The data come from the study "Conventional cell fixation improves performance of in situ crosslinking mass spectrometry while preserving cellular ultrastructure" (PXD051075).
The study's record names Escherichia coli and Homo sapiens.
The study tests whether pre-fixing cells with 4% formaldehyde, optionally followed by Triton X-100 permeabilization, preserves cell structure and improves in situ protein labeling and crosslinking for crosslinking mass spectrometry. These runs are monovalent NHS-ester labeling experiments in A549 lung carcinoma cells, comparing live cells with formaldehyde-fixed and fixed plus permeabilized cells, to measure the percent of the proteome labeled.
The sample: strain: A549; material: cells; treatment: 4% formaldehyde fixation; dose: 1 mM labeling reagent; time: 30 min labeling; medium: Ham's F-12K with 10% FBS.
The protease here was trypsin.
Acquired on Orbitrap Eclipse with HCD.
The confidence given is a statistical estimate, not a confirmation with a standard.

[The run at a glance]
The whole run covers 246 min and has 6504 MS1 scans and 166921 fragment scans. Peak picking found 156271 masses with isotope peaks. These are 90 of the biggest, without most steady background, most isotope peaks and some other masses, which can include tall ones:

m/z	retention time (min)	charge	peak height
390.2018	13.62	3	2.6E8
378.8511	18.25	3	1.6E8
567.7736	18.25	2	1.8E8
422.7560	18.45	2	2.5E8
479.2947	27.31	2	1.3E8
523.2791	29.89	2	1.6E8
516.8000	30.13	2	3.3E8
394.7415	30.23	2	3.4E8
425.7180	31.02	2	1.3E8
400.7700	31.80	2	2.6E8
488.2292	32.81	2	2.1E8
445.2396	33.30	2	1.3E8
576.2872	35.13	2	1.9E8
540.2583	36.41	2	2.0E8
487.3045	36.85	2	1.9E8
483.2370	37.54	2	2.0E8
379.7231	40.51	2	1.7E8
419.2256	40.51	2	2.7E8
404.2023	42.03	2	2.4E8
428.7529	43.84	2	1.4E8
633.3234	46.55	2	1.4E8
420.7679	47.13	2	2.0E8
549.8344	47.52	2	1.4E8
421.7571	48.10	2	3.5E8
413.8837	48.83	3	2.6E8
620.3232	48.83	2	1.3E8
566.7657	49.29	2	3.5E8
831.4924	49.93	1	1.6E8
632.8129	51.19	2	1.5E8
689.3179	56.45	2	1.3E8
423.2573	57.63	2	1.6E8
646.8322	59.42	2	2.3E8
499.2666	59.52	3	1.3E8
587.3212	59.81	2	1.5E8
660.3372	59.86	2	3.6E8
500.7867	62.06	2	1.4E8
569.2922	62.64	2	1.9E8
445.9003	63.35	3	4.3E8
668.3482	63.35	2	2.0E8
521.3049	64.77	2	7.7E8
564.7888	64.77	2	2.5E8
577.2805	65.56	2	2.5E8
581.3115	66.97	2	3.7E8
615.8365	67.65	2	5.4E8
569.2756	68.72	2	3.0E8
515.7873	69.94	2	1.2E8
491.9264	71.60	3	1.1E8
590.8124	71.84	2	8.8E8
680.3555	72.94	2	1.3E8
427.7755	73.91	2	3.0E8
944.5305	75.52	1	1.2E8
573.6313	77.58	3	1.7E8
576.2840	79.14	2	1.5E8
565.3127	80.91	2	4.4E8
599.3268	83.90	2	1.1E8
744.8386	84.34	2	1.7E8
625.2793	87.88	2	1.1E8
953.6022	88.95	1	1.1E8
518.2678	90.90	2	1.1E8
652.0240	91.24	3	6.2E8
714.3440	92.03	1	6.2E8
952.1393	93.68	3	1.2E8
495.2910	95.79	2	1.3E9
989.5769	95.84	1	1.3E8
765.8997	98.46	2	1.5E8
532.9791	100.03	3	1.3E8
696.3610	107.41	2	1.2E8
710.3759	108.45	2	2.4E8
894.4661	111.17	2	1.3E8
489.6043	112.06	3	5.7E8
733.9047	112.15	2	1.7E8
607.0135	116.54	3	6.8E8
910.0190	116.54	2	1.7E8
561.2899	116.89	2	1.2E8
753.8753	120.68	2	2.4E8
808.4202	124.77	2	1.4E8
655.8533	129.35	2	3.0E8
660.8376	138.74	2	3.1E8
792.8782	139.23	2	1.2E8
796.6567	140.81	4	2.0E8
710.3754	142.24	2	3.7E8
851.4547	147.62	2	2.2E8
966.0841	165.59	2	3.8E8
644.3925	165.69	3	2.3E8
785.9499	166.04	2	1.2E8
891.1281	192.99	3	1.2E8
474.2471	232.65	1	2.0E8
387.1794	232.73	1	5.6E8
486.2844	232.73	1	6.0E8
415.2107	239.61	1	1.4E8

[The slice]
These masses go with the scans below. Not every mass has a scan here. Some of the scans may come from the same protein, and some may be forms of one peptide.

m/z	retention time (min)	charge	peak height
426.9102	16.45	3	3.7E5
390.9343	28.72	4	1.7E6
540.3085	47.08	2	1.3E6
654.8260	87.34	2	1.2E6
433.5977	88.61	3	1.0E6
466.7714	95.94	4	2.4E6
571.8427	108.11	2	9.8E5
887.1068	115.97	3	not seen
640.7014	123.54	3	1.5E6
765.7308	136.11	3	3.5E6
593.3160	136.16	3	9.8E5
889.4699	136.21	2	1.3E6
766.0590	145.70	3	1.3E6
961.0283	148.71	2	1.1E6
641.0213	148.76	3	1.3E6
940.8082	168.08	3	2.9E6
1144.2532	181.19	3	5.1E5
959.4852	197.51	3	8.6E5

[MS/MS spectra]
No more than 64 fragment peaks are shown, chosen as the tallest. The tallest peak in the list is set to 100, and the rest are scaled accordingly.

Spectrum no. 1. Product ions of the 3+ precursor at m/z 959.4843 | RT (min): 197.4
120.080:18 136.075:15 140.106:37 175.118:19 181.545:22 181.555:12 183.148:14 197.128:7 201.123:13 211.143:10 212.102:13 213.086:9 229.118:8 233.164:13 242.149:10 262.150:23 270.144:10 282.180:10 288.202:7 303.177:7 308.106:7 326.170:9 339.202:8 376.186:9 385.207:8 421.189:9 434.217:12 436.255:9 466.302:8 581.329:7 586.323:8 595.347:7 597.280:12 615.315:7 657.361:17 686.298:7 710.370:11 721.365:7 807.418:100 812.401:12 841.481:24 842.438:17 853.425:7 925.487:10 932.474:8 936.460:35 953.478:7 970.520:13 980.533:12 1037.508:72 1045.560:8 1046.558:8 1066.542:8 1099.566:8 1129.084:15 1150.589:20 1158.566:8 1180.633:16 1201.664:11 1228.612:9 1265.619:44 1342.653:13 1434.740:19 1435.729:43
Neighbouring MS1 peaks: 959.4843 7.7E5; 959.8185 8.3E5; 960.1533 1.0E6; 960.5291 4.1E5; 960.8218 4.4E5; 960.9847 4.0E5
Rank 1: FIDPLAK[Propionyl]EEENVGIDITEPLYMQR
Confidence: 0.90
Peak assignments:
| m/z | ion |
|---|---|
| 175.118 | y1 +R |
| 303.177 | y2 +Q |
| 434.217 | y3 +M |
| 597.280 | y4 +Y |
| 710.370 | y5 +L |
| 807.418 | y6 +P |
| 936.460 | y7 +E |
| 1037.508 | y8 +T |
| 1150.589 | y9 +I |
| 1265.619 | y10 +D |
| 1435.729 | y12 +GI |
| 376.186 | b3 +FID |
| 586.323 | b5 +PL |
| 657.361 | b6 +A |
| 841.481 | b7 +K[Propionyl] |
| 970.520 | b8 +E |
| 1099.566 | b9 +E |
| 1228.612 | b10 +E |
| 1342.653 | b11 +N |
| 721.365 | b12^2 +V |
| 233.164 | a2 |
| 953.478 | p-H2O^3 |
| 183.148 | internal-PL-CO |
| 201.123 | internal-ID-CO |
| 211.143 | internal-PL |
| 213.086 | internal-DP |
| 229.118 | internal-ID |
| 282.180 | internal-PLA |
| 326.170 | internal-IDP |
| 385.207 | internal-AK[Propionyl]E |
| 466.302 | internal-PLAK[Propionyl] |
| 595.347 | internal-PLAK[Propionyl]E |
| 120.080 | immonium F |
| 136.075 | immonium Y |

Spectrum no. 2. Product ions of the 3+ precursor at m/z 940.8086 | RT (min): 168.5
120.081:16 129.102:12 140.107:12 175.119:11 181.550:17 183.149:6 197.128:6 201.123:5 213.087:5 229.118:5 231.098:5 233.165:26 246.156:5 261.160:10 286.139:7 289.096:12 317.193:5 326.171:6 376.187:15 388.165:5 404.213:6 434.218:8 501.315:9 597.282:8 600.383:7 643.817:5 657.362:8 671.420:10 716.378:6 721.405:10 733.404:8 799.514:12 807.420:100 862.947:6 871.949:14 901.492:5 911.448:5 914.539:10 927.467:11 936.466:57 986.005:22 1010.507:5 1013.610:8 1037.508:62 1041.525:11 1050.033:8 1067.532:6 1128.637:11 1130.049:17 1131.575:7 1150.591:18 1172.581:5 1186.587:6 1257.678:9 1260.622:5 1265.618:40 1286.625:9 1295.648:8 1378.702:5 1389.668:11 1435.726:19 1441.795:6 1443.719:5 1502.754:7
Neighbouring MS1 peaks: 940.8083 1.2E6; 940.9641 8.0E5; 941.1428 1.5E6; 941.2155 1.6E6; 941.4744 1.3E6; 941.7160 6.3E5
Relative to scan 1, this peptide measures about 56.03 Da lighter. Shared peaks include that scan's y3, y4, y6, y7, y8, y9, y10 and y12. Moved by the same mass: that scan's b10 to 1172.581, b11 to 1286.625.
Rank 1: FIDPLAKEEENVGIDITEPLYMQR
Confidence: 0.99
Peak assignments:
| m/z | ion |
|---|---|
| 175.119 | y1 +R |
| 434.218 | y3 +MQ |
| 597.282 | y4 +Y |
| 807.420 | y6 +PL |
| 404.213 | y6^2 |
| 936.466 | y7 +E |
| 1037.508 | y8 +T |
| 1150.591 | y9 +I |
| 1265.618 | y10 +D |
| 1378.702 | y11 +I |
| 1435.726 | y12 +G |
| 261.160 | b2 +FI |
| 376.187 | b3 +D |
| 657.362 | b6 +PLA |
| 1172.581 | b10 |
| 1286.625 | b11 +N |
| 643.817 | b11^2 |
| 233.165 | a2 |
| 201.123 | internal-ID-CO |
| 213.087 | internal-DP |
| 229.118 | internal-ID |
| 231.098 | internal-TE |
| 286.139 | internal-GID |
| 326.171 | internal-IDP |
| 120.081 | immonium F |

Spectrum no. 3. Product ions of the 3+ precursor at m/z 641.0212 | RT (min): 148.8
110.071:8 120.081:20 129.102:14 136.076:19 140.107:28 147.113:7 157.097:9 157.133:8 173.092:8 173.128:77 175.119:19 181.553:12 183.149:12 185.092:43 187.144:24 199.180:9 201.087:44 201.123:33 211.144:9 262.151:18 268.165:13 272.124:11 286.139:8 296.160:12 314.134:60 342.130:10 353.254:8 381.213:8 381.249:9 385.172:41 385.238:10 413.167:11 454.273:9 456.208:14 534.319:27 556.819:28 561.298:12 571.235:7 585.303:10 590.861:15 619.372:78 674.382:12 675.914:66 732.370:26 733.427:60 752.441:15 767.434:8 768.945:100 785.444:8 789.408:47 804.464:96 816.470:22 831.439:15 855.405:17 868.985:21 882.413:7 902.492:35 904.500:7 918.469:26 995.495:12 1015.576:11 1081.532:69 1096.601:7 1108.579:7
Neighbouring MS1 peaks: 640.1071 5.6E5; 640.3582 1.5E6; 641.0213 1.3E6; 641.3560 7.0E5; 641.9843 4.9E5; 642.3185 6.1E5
Rank 1: [Acetyl]-AAEAADLGLGAAVPVELRR
Confidence: 0.99
Peak assignments:
| m/z | ion |
|---|---|
| 175.119 | y1 +R |
| 385.238 | y6^2 |
| 534.319 | y10^2 |
| 590.861 | y11^2 +L |
| 619.372 | y12^2 +G |
| 675.914 | y13^2 +L |
| 733.427 | y14^2 +D |
| 768.945 | y15^2 +A |
| 804.464 | y16^2 +A |
| 868.985 | y17^2 +E |
| 904.500 | y18^2 +A |
| 185.092 | b2 +[Acetyl]-AA |
| 314.134 | b3 +E |
| 385.172 | b4 +A |
| 456.208 | b5 +A |
| 571.235 | b6 +D |
| 752.441 | y6-NH3 |
| 157.097 | a2 |
| 286.139 | a3 |
| 173.092 | internal-AE-CO |
| 201.087 | internal-AE |
| 272.124 | internal-AEA |
Probable co-eluting peptide: LGPLLDILADSR, 2+, precursor 641.87. Ions: y2 262.151, b3 268.165, b4 381.249, y5 561.298, y6 674.382, y7 789.408, y8 902.492, y9 1015.576

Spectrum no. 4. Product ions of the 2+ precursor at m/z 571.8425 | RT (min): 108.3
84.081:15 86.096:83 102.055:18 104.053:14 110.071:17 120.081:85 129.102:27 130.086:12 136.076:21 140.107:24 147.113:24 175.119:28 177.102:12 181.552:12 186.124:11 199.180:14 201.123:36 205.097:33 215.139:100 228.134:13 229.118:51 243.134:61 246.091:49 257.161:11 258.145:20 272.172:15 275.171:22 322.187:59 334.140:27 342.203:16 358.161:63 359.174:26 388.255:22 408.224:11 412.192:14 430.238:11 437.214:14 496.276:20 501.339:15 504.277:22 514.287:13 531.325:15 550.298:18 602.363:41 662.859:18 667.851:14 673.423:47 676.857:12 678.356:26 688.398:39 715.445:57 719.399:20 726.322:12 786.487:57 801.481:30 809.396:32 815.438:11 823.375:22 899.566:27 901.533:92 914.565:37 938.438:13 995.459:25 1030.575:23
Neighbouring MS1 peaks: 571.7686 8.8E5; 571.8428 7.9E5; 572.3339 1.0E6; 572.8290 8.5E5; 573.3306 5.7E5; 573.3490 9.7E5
Rank 1: VELLK[Propionyl]ELSR
Confidence: 0.75
Peak assignments:
| m/z | ion |
|---|---|
| 175.119 | y1 +R |
| 504.277 | y4 +ELS |
| 688.398 | y5 +K[Propionyl] |
| 801.481 | y6 +L |
| 914.565 | y7 +L |
| 229.118 | b2 +VE |
| 342.203 | b3 +L |
| 201.123 | a2 |
| 86.096 | immonium L/I |
| 102.055 | immonium E |

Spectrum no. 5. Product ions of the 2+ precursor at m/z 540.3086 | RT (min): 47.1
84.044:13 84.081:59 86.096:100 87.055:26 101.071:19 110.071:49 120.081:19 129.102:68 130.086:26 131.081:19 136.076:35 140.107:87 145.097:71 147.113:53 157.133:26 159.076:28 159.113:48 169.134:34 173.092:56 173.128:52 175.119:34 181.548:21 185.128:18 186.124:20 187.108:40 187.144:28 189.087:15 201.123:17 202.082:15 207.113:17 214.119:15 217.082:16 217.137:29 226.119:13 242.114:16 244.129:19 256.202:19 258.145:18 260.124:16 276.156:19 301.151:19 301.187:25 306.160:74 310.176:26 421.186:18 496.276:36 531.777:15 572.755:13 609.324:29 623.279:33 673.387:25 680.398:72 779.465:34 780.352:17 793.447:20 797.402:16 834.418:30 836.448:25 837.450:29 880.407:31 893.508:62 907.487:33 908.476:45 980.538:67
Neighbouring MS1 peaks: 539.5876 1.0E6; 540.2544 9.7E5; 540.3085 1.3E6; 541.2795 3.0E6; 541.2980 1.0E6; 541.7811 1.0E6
Rank 1: VSNVK[Propionyl]SVYK
Confidence: 0.90
Peak assignments:
| m/z | ion |
|---|---|
| 147.113 | y1 +K |
| 310.176 | y2 +Y |
| 496.276 | y4 +SV |
| 680.398 | y5 +K[Propionyl] |
| 779.465 | y6 +V |
| 893.508 | y7 +N |
| 980.538 | y8 +S |
| 187.108 | b2 +VS |
| 301.151 | b3 +N |
| 129.102 | y1-H2O |
| 130.086 | y1-NH3 |
| 159.113 | a2 |
| 84.081 | immonium K-NH3 |
| 87.055 | immonium N |
| 136.076 | immonium Y |

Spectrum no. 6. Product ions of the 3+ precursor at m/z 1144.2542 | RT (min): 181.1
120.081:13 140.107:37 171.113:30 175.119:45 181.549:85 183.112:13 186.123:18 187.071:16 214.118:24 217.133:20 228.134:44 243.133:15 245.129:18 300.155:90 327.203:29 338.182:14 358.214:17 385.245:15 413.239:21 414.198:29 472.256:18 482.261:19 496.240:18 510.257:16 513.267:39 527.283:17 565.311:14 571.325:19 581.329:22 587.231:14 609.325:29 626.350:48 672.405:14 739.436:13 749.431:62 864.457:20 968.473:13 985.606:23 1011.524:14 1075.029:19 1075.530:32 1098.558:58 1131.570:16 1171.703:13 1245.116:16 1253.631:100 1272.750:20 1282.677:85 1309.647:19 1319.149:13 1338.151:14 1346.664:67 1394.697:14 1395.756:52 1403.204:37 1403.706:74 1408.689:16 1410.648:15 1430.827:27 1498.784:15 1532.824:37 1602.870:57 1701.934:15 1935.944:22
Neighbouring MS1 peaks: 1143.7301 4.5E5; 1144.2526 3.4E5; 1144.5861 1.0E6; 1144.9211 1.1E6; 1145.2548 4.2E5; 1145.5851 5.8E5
Rank 1: LGEINVIGEPFLNVNC[Carbamidomethyl]EHIK[Propionyl]SFDK[Propionyl]NLYR
Confidence: 0.90
Peak assignments:
| m/z | ion |
|---|---|
| 175.119 | y1 +R |
| 338.182 | y2 +Y |
| 565.311 | y4 +NL |
| 749.431 | y5 +K[Propionyl] |
| 864.457 | y6 +D |
| 1011.524 | y7 +F |
| 1098.558 | y8 +S |
| 1282.677 | y9 +K[Propionyl] |
| 1395.756 | y10 +I |
| 1532.824 | y11 +H |
| 1935.944 | y14 +NC[Carbamidomethyl]E |
| 968.473 | y14^2 |
| 1131.570 | y17^2 +LNV |
| 1253.631 | y19^2 +PF |
| 1346.664 | y21^2 +GE |
| 1403.204 | y22^2 +I |
| 171.113 | b2 +LG |
| 300.155 | b3 +E |
| 413.239 | b4 +I |
| 527.283 | b5 +N |
| 626.350 | b6 +V |
| 739.436 | b7 +I |
| 1245.116 | y19-NH3^2 |
| 1309.647 | y20-NH3^2 |
| 1338.151 | y21-NH3^2 |
| 1394.697 | y22-NH3^2 |
| 510.257 | b5-NH3 |
| 609.325 | b6-NH3 |
| 385.245 | a4 |
| 186.123 | internal-NV-CO |
| 187.071 | internal-GE |
| 214.118 | internal-NV |
| 217.133 | internal-PF-CO |
| 228.134 | internal-IN |
| 243.133 | internal-EI |
| 245.129 | internal-PF |
| 327.203 | internal-INV |
| 358.214 | internal-PFL |
| 414.198 | internal-DK[Propionyl]N |
| 472.256 | internal-PFLN |
| 571.325 | internal-PFLNV |
| 120.081 | immonium F |
| 1403.706 | y22^2 M+1 |

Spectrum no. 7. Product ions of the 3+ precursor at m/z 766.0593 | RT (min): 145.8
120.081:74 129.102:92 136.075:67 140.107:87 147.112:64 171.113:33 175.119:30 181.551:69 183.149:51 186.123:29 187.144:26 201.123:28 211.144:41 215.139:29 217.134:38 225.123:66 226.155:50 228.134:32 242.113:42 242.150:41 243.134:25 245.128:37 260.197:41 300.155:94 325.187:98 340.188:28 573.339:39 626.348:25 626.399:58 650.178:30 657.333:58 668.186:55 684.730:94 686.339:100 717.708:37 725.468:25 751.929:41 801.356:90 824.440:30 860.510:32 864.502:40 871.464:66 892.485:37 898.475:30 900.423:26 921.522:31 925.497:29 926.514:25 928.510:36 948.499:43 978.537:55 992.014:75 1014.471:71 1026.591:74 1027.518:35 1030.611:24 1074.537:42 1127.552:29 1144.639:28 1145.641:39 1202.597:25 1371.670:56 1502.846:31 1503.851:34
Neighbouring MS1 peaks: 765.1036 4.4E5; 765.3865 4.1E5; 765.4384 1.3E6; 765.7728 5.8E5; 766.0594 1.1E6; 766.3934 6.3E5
Against scan 6, this peptide measures about 1134.58 Da lighter. Recurring here: scan 6's b2, b3 and b6. Shifted by that mass: that scan's y14 to 801.356 (y6 here).
Rank 1: LGEINVIGEPFLNVN[Deamidated]C[Carbamidomethyl]EHIK
Confidence: 0.75
Peak assignments:
| m/z | ion |
|---|---|
| 147.112 | y1 +K |
| 260.197 | y2 +I |
| 801.356 | y6 |
| 900.423 | y7 +V |
| 1014.471 | y8 +N |
| 1127.552 | y9 +L |
| 1371.670 | y11 +PF |
| 171.113 | b2 +LG |
| 300.155 | b3 +E |
| 626.348 | b6 +INV |
| 925.497 | b9 +IGE |
| 129.102 | y1-H2O |
| 120.081 | immonium F |

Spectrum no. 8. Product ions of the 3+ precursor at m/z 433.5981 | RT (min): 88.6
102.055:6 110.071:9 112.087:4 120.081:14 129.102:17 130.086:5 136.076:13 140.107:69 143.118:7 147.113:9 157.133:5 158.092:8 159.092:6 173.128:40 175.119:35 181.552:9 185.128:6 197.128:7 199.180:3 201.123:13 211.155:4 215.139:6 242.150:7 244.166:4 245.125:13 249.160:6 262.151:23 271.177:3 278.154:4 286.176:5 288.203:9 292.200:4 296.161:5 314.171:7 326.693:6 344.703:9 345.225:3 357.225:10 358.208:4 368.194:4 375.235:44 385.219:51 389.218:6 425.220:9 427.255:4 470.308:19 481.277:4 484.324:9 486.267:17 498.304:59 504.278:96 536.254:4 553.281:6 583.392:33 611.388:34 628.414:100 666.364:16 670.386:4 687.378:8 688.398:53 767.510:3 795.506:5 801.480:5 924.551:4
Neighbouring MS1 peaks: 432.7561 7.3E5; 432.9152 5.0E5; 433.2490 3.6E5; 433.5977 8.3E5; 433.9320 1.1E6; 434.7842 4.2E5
Rank 1: RVELLK[Propionyl]ELSR
Confidence: 0.90
Peak assignments:
| m/z | ion |
|---|---|
| 175.119 | y1 +R |
| 262.151 | y2 +S |
| 375.235 | y3 +L |
| 504.278 | y4 +E |
| 688.398 | y5 +K[Propionyl] |
| 344.703 | y5^2 |
| 801.480 | y6 +L |
| 385.219 | b3 +RVE |
| 498.304 | b4 +L |
| 611.388 | b5 +L |
| 795.506 | b6 +K[Propionyl] |
| 924.551 | b7 +E |
| 158.092 | y1-NH3 |
| 245.125 | y2-NH3 |
| 358.208 | y3-NH3 |
| 486.267 | y4-H2O |
| 670.386 | y5-H2O |
| 120.081 | b2-NH3^2 |
| 368.194 | b3-NH3 |
| 481.277 | b4-NH3 |
| 357.225 | a3 |
| 470.308 | a4 |
| 583.392 | a5 |
| 767.510 | a6 |
| 173.128 | internal-LS-CO |
| 201.123 | internal-LS |
| 286.176 | internal-K[Propionyl]E-CO |
| 296.161 | internal-K[Propionyl]E-H2O |
| 314.171 | internal-K[Propionyl]E |
| 427.255 | internal-LK[Propionyl]E |
| 102.055 | immonium E |
| 112.087 | immonium R-NH3 |

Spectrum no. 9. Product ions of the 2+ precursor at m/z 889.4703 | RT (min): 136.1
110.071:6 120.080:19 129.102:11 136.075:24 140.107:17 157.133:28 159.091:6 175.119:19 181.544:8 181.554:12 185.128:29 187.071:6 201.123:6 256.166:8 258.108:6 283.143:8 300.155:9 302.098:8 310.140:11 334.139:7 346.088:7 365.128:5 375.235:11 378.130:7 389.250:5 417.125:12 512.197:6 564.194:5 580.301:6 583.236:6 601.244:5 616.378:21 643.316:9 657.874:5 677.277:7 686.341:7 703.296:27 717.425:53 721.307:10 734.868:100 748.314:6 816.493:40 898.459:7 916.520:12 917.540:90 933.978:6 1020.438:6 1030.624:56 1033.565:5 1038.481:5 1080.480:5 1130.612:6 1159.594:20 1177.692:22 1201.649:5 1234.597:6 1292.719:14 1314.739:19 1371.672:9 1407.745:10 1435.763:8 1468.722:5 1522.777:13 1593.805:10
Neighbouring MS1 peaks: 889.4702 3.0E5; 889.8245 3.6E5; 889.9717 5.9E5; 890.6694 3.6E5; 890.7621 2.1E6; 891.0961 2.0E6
Rank 1: ALADDDFLTVTGK[Propionyl]TVR
Confidence: 0.90
Peak assignments:
| m/z | ion |
|---|---|
| 175.119 | y1 +R |
| 375.235 | y3 +TV |
| 616.378 | y5 +GK[Propionyl] |
| 717.425 | y6 +T |
| 816.493 | y7 +V |
| 917.540 | y8 +T |
| 1030.624 | y9 +L |
| 1177.692 | y10 +F |
| 1292.719 | y11 +D |
| 1407.745 | y12 +D |
| 1522.777 | y13 +D |
| 1593.805 | y14 +A |
| 185.128 | b2 +AL |
| 256.166 | b3 +A |
| 601.244 | b6 +DDD |
| 748.314 | b7 +F |
| 583.236 | b6-H2O |
| 157.133 | a2 |
| 187.071 | internal-AD |
| 201.123 | internal-TV |
| 300.155 | internal-LAD |
| 302.098 | internal-ADD |
| 346.088 | internal-DDD |
| 378.130 | internal-DDF |
| 417.125 | internal-ADDD |
| 120.080 | immonium F |

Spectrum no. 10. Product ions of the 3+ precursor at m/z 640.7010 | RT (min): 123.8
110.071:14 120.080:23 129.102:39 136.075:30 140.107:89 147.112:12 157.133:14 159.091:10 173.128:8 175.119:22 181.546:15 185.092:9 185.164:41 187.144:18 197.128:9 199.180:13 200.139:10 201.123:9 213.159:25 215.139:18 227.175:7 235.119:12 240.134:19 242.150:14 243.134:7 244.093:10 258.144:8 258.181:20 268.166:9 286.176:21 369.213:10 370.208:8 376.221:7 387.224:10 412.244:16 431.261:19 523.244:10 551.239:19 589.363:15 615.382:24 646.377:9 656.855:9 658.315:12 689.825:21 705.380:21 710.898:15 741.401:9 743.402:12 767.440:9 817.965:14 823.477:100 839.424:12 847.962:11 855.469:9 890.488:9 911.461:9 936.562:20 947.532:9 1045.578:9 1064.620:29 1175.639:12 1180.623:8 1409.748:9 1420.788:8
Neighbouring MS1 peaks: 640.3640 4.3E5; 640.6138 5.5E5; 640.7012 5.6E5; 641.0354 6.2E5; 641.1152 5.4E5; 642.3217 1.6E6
Rank 1: K[Propionyl]TTIENIQLPHTLLSR
Confidence: 0.90
Peak assignments:
| m/z | ion |
|---|---|
| 175.119 | y1 +R |
| 589.363 | y5 |
| 823.477 | y7 +PH |
| 412.244 | y7^2 |
| 936.562 | y8 +L |
| 1064.620 | y9 +Q |
| 646.377 | y11^2 +NI |
| 1420.788 | y12 +E |
| 710.898 | y12^2 |
| 767.440 | y13^2 +I |
| 817.965 | y14^2 +T |
| 286.176 | b2 +K[Propionyl]T |
| 387.224 | b3 +T |
| 268.166 | b2-H2O |
| 369.213 | b3-H2O |
| 157.133 | a1 |
| 258.181 | a2 |
| 110.071 | immonium H |

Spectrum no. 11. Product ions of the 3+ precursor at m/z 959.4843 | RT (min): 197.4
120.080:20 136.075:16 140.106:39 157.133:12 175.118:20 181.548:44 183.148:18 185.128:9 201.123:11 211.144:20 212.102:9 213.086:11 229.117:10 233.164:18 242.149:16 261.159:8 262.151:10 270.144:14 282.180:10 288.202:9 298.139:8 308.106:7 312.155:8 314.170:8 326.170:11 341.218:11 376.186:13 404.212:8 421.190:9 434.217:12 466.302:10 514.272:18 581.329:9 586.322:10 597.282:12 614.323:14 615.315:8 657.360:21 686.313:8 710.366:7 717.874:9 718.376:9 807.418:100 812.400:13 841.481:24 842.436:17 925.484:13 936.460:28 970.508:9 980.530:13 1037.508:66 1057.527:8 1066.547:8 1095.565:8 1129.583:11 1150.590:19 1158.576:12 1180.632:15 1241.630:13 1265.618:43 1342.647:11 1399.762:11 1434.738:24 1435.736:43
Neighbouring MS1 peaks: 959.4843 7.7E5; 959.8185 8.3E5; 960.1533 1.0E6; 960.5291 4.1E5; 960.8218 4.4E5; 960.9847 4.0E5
Same precursor as scan 1 and at about the same time. The peaks in common include that scan's y4, y5, y6, y7, y8, y9, y10 and y12.
Rank 1: FIDPLAK[Propionyl]EEENVGIDITEPLYMQR
Confidence: 0.90
Peak assignments:
| m/z | ion |
|---|---|
| 175.118 | y1 +R |
| 434.217 | y3 +MQ |
| 597.282 | y4 +Y |
| 710.366 | y5 +L |
| 807.418 | y6 +P |
| 404.212 | y6^2 |
| 936.460 | y7 +E |
| 1037.508 | y8 +T |
| 1150.590 | y9 +I |
| 1265.618 | y10 +D |
| 1435.736 | y12 +GI |
| 261.159 | b2 +FI |
| 376.186 | b3 +D |
| 586.322 | b5 +PL |
| 657.360 | b6 +A |
| 841.481 | b7 +K[Propionyl] |
| 1342.647 | b11 |
| 233.164 | a2 |
| 157.133 | internal-LA-CO |
| 183.148 | internal-PL-CO |
| 185.128 | internal-LA |
| 201.123 | internal-ID-CO |
| 211.144 | internal-PL |
| 213.086 | internal-DP |
| 229.117 | internal-ID |
| 282.180 | internal-PLA |
| 314.170 | internal-K[Propionyl]E |
| 326.170 | internal-IDP |
| 466.302 | internal-PLAK[Propionyl] |
| 120.080 | immonium F |
| 136.075 | immonium Y |

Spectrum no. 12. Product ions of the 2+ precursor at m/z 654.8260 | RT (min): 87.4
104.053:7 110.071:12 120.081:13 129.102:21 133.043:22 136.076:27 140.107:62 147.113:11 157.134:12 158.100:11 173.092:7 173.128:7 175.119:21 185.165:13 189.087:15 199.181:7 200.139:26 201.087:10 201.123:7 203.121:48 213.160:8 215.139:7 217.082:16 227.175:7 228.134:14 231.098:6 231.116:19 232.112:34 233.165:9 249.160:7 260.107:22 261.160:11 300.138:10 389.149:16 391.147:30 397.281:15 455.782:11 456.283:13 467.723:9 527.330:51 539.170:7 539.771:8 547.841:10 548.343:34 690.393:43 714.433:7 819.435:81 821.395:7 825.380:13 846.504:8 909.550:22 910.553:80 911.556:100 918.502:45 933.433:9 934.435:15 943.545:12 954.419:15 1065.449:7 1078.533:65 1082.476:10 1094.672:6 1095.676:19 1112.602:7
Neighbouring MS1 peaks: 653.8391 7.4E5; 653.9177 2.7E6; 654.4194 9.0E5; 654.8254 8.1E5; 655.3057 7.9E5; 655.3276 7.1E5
Rank 1: MVC[Carbamidomethyl]VEYPGVVR
Confidence: 0.99
Peak assignments:
| m/z | ion |
|---|---|
| 175.119 | y1 +R |
| 527.330 | y5 |
| 690.393 | y6 +Y |
| 819.435 | y7 +E |
| 918.502 | y8 +V |
| 1078.533 | y9 +C[Carbamidomethyl] |
| 539.771 | y9^2 |
| 231.116 | b2 +MV |
| 391.147 | b3 +C[Carbamidomethyl] |
| 203.121 | a2 |
| 389.149 | internal-C[Carbamidomethyl]VE |
| 104.053 | immonium M |
| 133.043 | immonium C(cam) |
| 136.076 | immonium Y |

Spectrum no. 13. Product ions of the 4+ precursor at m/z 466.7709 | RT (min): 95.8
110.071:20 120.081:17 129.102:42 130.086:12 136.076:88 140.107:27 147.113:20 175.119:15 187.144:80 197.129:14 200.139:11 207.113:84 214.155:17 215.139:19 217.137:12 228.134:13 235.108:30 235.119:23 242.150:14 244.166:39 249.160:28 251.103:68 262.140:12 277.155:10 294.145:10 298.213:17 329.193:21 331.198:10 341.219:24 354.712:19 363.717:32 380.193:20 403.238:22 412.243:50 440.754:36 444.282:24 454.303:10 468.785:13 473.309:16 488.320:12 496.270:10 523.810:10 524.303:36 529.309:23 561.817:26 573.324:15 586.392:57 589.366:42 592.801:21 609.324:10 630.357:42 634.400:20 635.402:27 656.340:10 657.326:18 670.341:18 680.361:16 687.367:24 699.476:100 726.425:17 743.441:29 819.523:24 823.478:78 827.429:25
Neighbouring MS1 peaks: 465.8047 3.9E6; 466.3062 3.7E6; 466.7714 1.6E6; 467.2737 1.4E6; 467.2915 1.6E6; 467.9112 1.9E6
Compared with scan 10, this peptide measures about 56.03 Da lighter. The peaks in common include that scan's y1, y5, y7 and y7^2. Moved by the same mass: scan 10's b3 to 331.198.
Rank 1: KTTIENIQLPHTLLSR
Confidence: 0.99
Peak assignments:
| m/z | ion |
|---|---|
| 175.119 | y1 +R |
| 488.320 | y4 +LLS |
| 589.366 | y5 +T |
| 726.425 | y6 +H |
| 363.717 | y6^2 |
| 823.478 | y7 +P |
| 412.243 | y7^2 |
| 468.785 | y8^2 +L |
| 331.198 | b3 +KTT |
| 444.282 | b4 +I |
| 573.324 | b5 +E |
| 687.367 | b6 +N |
| 354.712 | y6-H2O^2 |
| 403.238 | y7-H2O^2 |
| 523.810 | y9-H2O^2 |
| 524.303 | y9-NH3^2 |
| 670.341 | b6-NH3 |
| 680.361 | b12-NH3^2 |
| 110.071 | immonium H |

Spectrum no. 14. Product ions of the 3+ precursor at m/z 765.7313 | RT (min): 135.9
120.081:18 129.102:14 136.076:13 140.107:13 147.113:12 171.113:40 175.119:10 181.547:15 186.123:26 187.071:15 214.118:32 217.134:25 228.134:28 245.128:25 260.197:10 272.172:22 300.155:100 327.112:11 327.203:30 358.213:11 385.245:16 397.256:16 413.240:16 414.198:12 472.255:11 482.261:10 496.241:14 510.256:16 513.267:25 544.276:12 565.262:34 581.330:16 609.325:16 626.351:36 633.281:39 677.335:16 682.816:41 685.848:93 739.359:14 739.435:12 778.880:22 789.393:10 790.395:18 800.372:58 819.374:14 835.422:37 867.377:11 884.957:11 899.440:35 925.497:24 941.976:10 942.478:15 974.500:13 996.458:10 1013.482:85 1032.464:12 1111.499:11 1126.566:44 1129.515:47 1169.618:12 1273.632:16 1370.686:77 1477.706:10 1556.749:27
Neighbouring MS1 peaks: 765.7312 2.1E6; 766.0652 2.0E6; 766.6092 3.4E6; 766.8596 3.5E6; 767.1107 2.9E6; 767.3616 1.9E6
Against scan 6, this peptide measures about 1135.57 Da lighter. The peaks in common include that scan's b2, b3, b4, b6 and b7. Moved by the same mass, divided by the ion's charge: that scan's y9 to 147.113 (y1 here), y11 to 397.256 (y3 here), y14 to 800.372 (y6 here), y19^2 to 685.848 (y11^2 here), y21^2 to 778.880 (y13^2 here).
Rank 1: LGEINVIGEPFLNVNC[Carbamidomethyl]EHIK
Confidence: 0.99
Peak assignments:
| m/z | ion |
|---|---|
| 147.113 | y1 +K |
| 260.197 | y2 +I |
| 397.256 | y3 +H |
| 800.372 | y6 +NC[Carbamidomethyl]E |
| 899.440 | y7 +V |
| 1013.482 | y8 +N |
| 1126.566 | y9 +L |
| 1273.632 | y10 +F |
| 1370.686 | y11 +P |
| 685.848 | y11^2 |
| 1556.749 | y13 +GE |
| 778.880 | y13^2 |
| 835.422 | y14^2 +I |
| 884.957 | y15^2 +V |
| 941.976 | y16^2 +N |
| 171.113 | b2 +LG |
| 300.155 | b3 +E |
| 413.240 | b4 +I |
| 626.351 | b6 +NV |
| 739.435 | b7 +I |
| 925.497 | b9 +GE |
| 1169.618 | b11 +PF |
| 129.102 | y1-H2O |
| 996.458 | y8-NH3 |
| 677.335 | y11-NH3^2 |
| 510.256 | b5-NH3 |
| 609.325 | b6-NH3 |
| 385.245 | a4 |
| 186.123 | internal-NV-CO |
| 187.071 | internal-GE |
| 214.118 | internal-NV |
| 217.134 | internal-PF-CO |
| 228.134 | internal-IN |
| 245.128 | internal-PF |
| 327.203 | internal-INV |
| 358.213 | internal-PFL |
| 414.198 | internal-GEIN |
| 472.255 | internal-PFLN |
| 120.081 | immonium F |
| 942.478 | y16^2 M+1 |

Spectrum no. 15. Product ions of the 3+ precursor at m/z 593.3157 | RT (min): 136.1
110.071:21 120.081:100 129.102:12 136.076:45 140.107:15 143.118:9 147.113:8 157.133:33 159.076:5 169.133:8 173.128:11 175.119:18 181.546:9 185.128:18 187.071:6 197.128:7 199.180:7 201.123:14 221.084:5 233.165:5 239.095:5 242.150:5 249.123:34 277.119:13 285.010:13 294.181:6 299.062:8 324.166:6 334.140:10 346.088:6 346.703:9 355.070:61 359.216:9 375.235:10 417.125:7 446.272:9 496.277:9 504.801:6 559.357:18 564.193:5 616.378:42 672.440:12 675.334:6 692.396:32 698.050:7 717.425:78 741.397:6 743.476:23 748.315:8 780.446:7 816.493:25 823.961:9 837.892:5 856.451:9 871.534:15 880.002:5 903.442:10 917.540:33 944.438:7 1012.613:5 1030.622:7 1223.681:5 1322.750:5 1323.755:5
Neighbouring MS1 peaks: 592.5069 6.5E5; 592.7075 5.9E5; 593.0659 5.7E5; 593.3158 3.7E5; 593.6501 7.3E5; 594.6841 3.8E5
Same neutral mass as scan 9, in a different charge state and at about the same time. The peaks in common include scan 9's b7, y1, y3, y5, y6, y7, y8 and y9.
Rank 1: ALADDDFLTVTGK[Propionyl]TVR
Confidence: 0.90
Peak assignments:
| m/z | ion |
|---|---|
| 175.119 | y1 +R |
| 375.235 | y3 +TV |
| 559.357 | y4 +K[Propionyl] |
| 616.378 | y5 +G |
| 717.425 | y6 +T |
| 359.216 | y6^2 |
| 816.493 | y7 +V |
| 917.540 | y8 +T |
| 1030.622 | y9 +L |
| 185.128 | b2 +AL |
| 748.315 | b7 |
| 1012.613 | y9-H2O |
| 944.438 | b9-H2O |
| 157.133 | a2 |
| 159.076 | internal-TG |
| 173.128 | internal-TV-CO |
| 187.071 | internal-AD |
| 201.123 | internal-TV |
| 242.150 | internal-GK[Propionyl] |
| 346.088 | internal-DDD |
| 417.125 | internal-ADDD |
| 120.081 | immonium F |

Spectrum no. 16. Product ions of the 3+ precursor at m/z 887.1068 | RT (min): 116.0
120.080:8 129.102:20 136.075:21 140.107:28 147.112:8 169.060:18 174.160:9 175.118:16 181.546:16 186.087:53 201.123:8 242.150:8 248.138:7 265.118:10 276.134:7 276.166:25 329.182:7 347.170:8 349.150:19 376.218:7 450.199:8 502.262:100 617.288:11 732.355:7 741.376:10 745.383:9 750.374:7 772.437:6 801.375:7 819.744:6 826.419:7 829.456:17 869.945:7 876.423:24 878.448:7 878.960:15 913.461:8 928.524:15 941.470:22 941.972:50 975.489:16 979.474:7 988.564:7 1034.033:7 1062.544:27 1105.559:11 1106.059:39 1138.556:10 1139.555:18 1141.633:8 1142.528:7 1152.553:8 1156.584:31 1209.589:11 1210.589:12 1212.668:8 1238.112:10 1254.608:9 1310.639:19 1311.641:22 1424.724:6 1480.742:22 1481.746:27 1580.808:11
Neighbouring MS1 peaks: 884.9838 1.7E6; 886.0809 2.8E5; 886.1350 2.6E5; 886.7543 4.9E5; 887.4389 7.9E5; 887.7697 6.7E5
Rank 1: GQYTSGK[Propionyl]GSSAVGLTAYVMKDPETR
Confidence: 0.85
Peak assignments:
| m/z | ion |
|---|---|
| 175.118 | y1 +R |
| 276.166 | y2 +T |
| 502.262 | y4 +PE |
| 617.288 | y5 +D |
| 745.383 | y6 +K |
| 876.423 | y7 +M |
| 975.489 | y8 +V |
| 1138.556 | y9 +Y |
| 1209.589 | y10 +A |
| 1310.639 | y11 +T |
| 1480.742 | y13 +GL |
| 941.470 | y18^2 |
| 1105.559 | y21^2 +SGK[Propionyl] |
| 186.087 | b2 +GQ |
| 349.150 | b3 +Y |
| 450.199 | b4 +T |
| 169.060 | b2-NH3 |
| 242.150 | internal-GK[Propionyl] |
| 265.118 | internal-YT |
| 329.182 | internal-SGK[Propionyl] |
| 136.075 | immonium Y |
| 941.972 | y18^2 M+1 |
| 1210.589 | y10 M+1 |
| 1311.641 | y11 M+1 |
| 1481.746 | y13 M+1 |

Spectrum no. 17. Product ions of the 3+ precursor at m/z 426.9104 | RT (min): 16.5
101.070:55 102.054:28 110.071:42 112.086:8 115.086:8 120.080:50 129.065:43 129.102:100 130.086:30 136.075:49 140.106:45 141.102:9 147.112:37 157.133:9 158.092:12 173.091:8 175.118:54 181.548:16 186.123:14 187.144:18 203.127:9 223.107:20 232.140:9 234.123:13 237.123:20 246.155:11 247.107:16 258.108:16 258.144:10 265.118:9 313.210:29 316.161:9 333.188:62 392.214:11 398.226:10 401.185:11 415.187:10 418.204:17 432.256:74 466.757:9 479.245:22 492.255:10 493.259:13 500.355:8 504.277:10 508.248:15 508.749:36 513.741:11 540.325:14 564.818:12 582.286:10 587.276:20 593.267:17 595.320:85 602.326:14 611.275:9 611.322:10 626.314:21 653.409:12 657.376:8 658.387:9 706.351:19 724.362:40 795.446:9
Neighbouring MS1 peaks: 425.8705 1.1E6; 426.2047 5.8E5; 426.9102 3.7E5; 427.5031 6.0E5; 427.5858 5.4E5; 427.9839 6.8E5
Rank 1: SKRPALFSSSAK
Confidence: 0.90
Peak assignments:
| m/z | ion |
|---|---|
| 147.112 | y1 +K |
| 392.214 | y4 +SSA |
| 479.245 | y5 +S |
| 626.314 | y6 +F |
| 540.325 | b5 |
| 653.409 | b6 +L |
| 129.102 | y1-H2O |
| 130.086 | y1-NH3 |
| 112.086 | immonium R-NH3 |
| 120.080 | immonium F |

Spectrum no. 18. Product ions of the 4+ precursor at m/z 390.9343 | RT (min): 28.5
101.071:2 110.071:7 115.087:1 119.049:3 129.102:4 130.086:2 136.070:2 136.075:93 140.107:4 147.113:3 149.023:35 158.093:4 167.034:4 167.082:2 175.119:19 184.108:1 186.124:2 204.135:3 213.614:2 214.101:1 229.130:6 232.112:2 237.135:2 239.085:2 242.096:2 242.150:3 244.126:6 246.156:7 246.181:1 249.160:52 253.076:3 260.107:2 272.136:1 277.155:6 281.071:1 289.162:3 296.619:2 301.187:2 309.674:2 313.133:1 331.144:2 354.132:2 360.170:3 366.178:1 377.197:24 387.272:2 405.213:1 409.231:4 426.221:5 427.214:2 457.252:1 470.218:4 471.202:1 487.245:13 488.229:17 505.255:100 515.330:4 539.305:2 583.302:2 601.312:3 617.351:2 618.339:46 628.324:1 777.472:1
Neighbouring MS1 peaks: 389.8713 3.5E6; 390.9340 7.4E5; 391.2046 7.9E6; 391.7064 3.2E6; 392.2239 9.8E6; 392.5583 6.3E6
Rank 1: C[Pyro-carbamidomethyl]HTTHSMALIHNR
Confidence: 0.40
Peak assignments:
| m/z | ion |
|---|---|
| 175.119 | y1 +R |
| 289.162 | y2 +N |
| 426.221 | y3 +H |
| 213.614 | y3^2 |
| 539.305 | y4 +I |
| 281.071 | b2 +C[Pyro-carbamidomethyl]H |
| 354.132 | b6^2 |
| 158.093 | y1-NH3 |
| 272.136 | y2-NH3 |
| 253.076 | a2 |
| 110.071 | immonium H |

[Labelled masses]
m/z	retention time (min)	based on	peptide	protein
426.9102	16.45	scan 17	SKRPALFSSSAK	GTF3C5
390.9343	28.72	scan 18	C[Pyro-carbamidomethyl]HTTHSMALIHNR (only a guess)	MCM4, if the peptide is right
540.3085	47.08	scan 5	VSNVK[Propionyl]SVYK	MCM4
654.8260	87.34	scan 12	MVC[Carbamidomethyl]VEYPGVVR	GTF3C5
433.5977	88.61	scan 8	RVELLK[Propionyl]ELSR	MCM4
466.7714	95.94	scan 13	KTTIENIQLPHTLLSR	MCM4
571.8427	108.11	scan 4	VELLK[Propionyl]ELSR (uncertain)	MCM4, if the peptide is right
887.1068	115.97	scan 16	GQYTSGK[Propionyl]GSSAVGLTAYVMKDPETR	MCM4
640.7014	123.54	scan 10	K[Propionyl]TTIENIQLPHTLLSR	MCM4
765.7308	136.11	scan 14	LGEINVIGEPFLNVNC[Carbamidomethyl]EHIK	MCM4
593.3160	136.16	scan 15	ALADDDFLTVTGK[Propionyl]TVR	MCM4
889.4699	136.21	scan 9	ALADDDFLTVTGK[Propionyl]TVR	MCM4
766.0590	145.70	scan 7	LGEINVIGEPFLNVN[Deamidated]C[Carbamidomethyl]EHIK (uncertain)	MCM4, if the peptide is right
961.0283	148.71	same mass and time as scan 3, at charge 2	[Acetyl]-AAEAADLGLGAAVPVELRR	GTF3C5
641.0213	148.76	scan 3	[Acetyl]-AAEAADLGLGAAVPVELRR	GTF3C5
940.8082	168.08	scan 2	FIDPLAKEEENVGIDITEPLYMQR	MCM4
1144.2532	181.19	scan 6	LGEINVIGEPFLNVNC[Carbamidomethyl]EHIK[Propionyl]SFDK[Propionyl]NLYR	MCM4
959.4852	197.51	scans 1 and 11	FIDPLAK[Propionyl]EEENVGIDITEPLYMQR	MCM4

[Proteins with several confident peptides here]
- Scans 1, 2, 5, 6, 8, 9, 10, 11, 13, 14, 15 and 16: 8 peptides of DNA replication licensing factor MCM4 (MCM4, P33991). These scans cover residues 173-224, 405-413, 445-454, 530-554, 628-643 and 846-861 of its 863 residues. Scans 4, 7 and 18 may belong here too.
- Scans 3, 12 and 17: 3 peptides of General transcription factor 3C polypeptide 5 (GTF3C5, Q9Y5Q8). These scans cover residues 2-20, 24-34 and 461-472 of its 519 residues.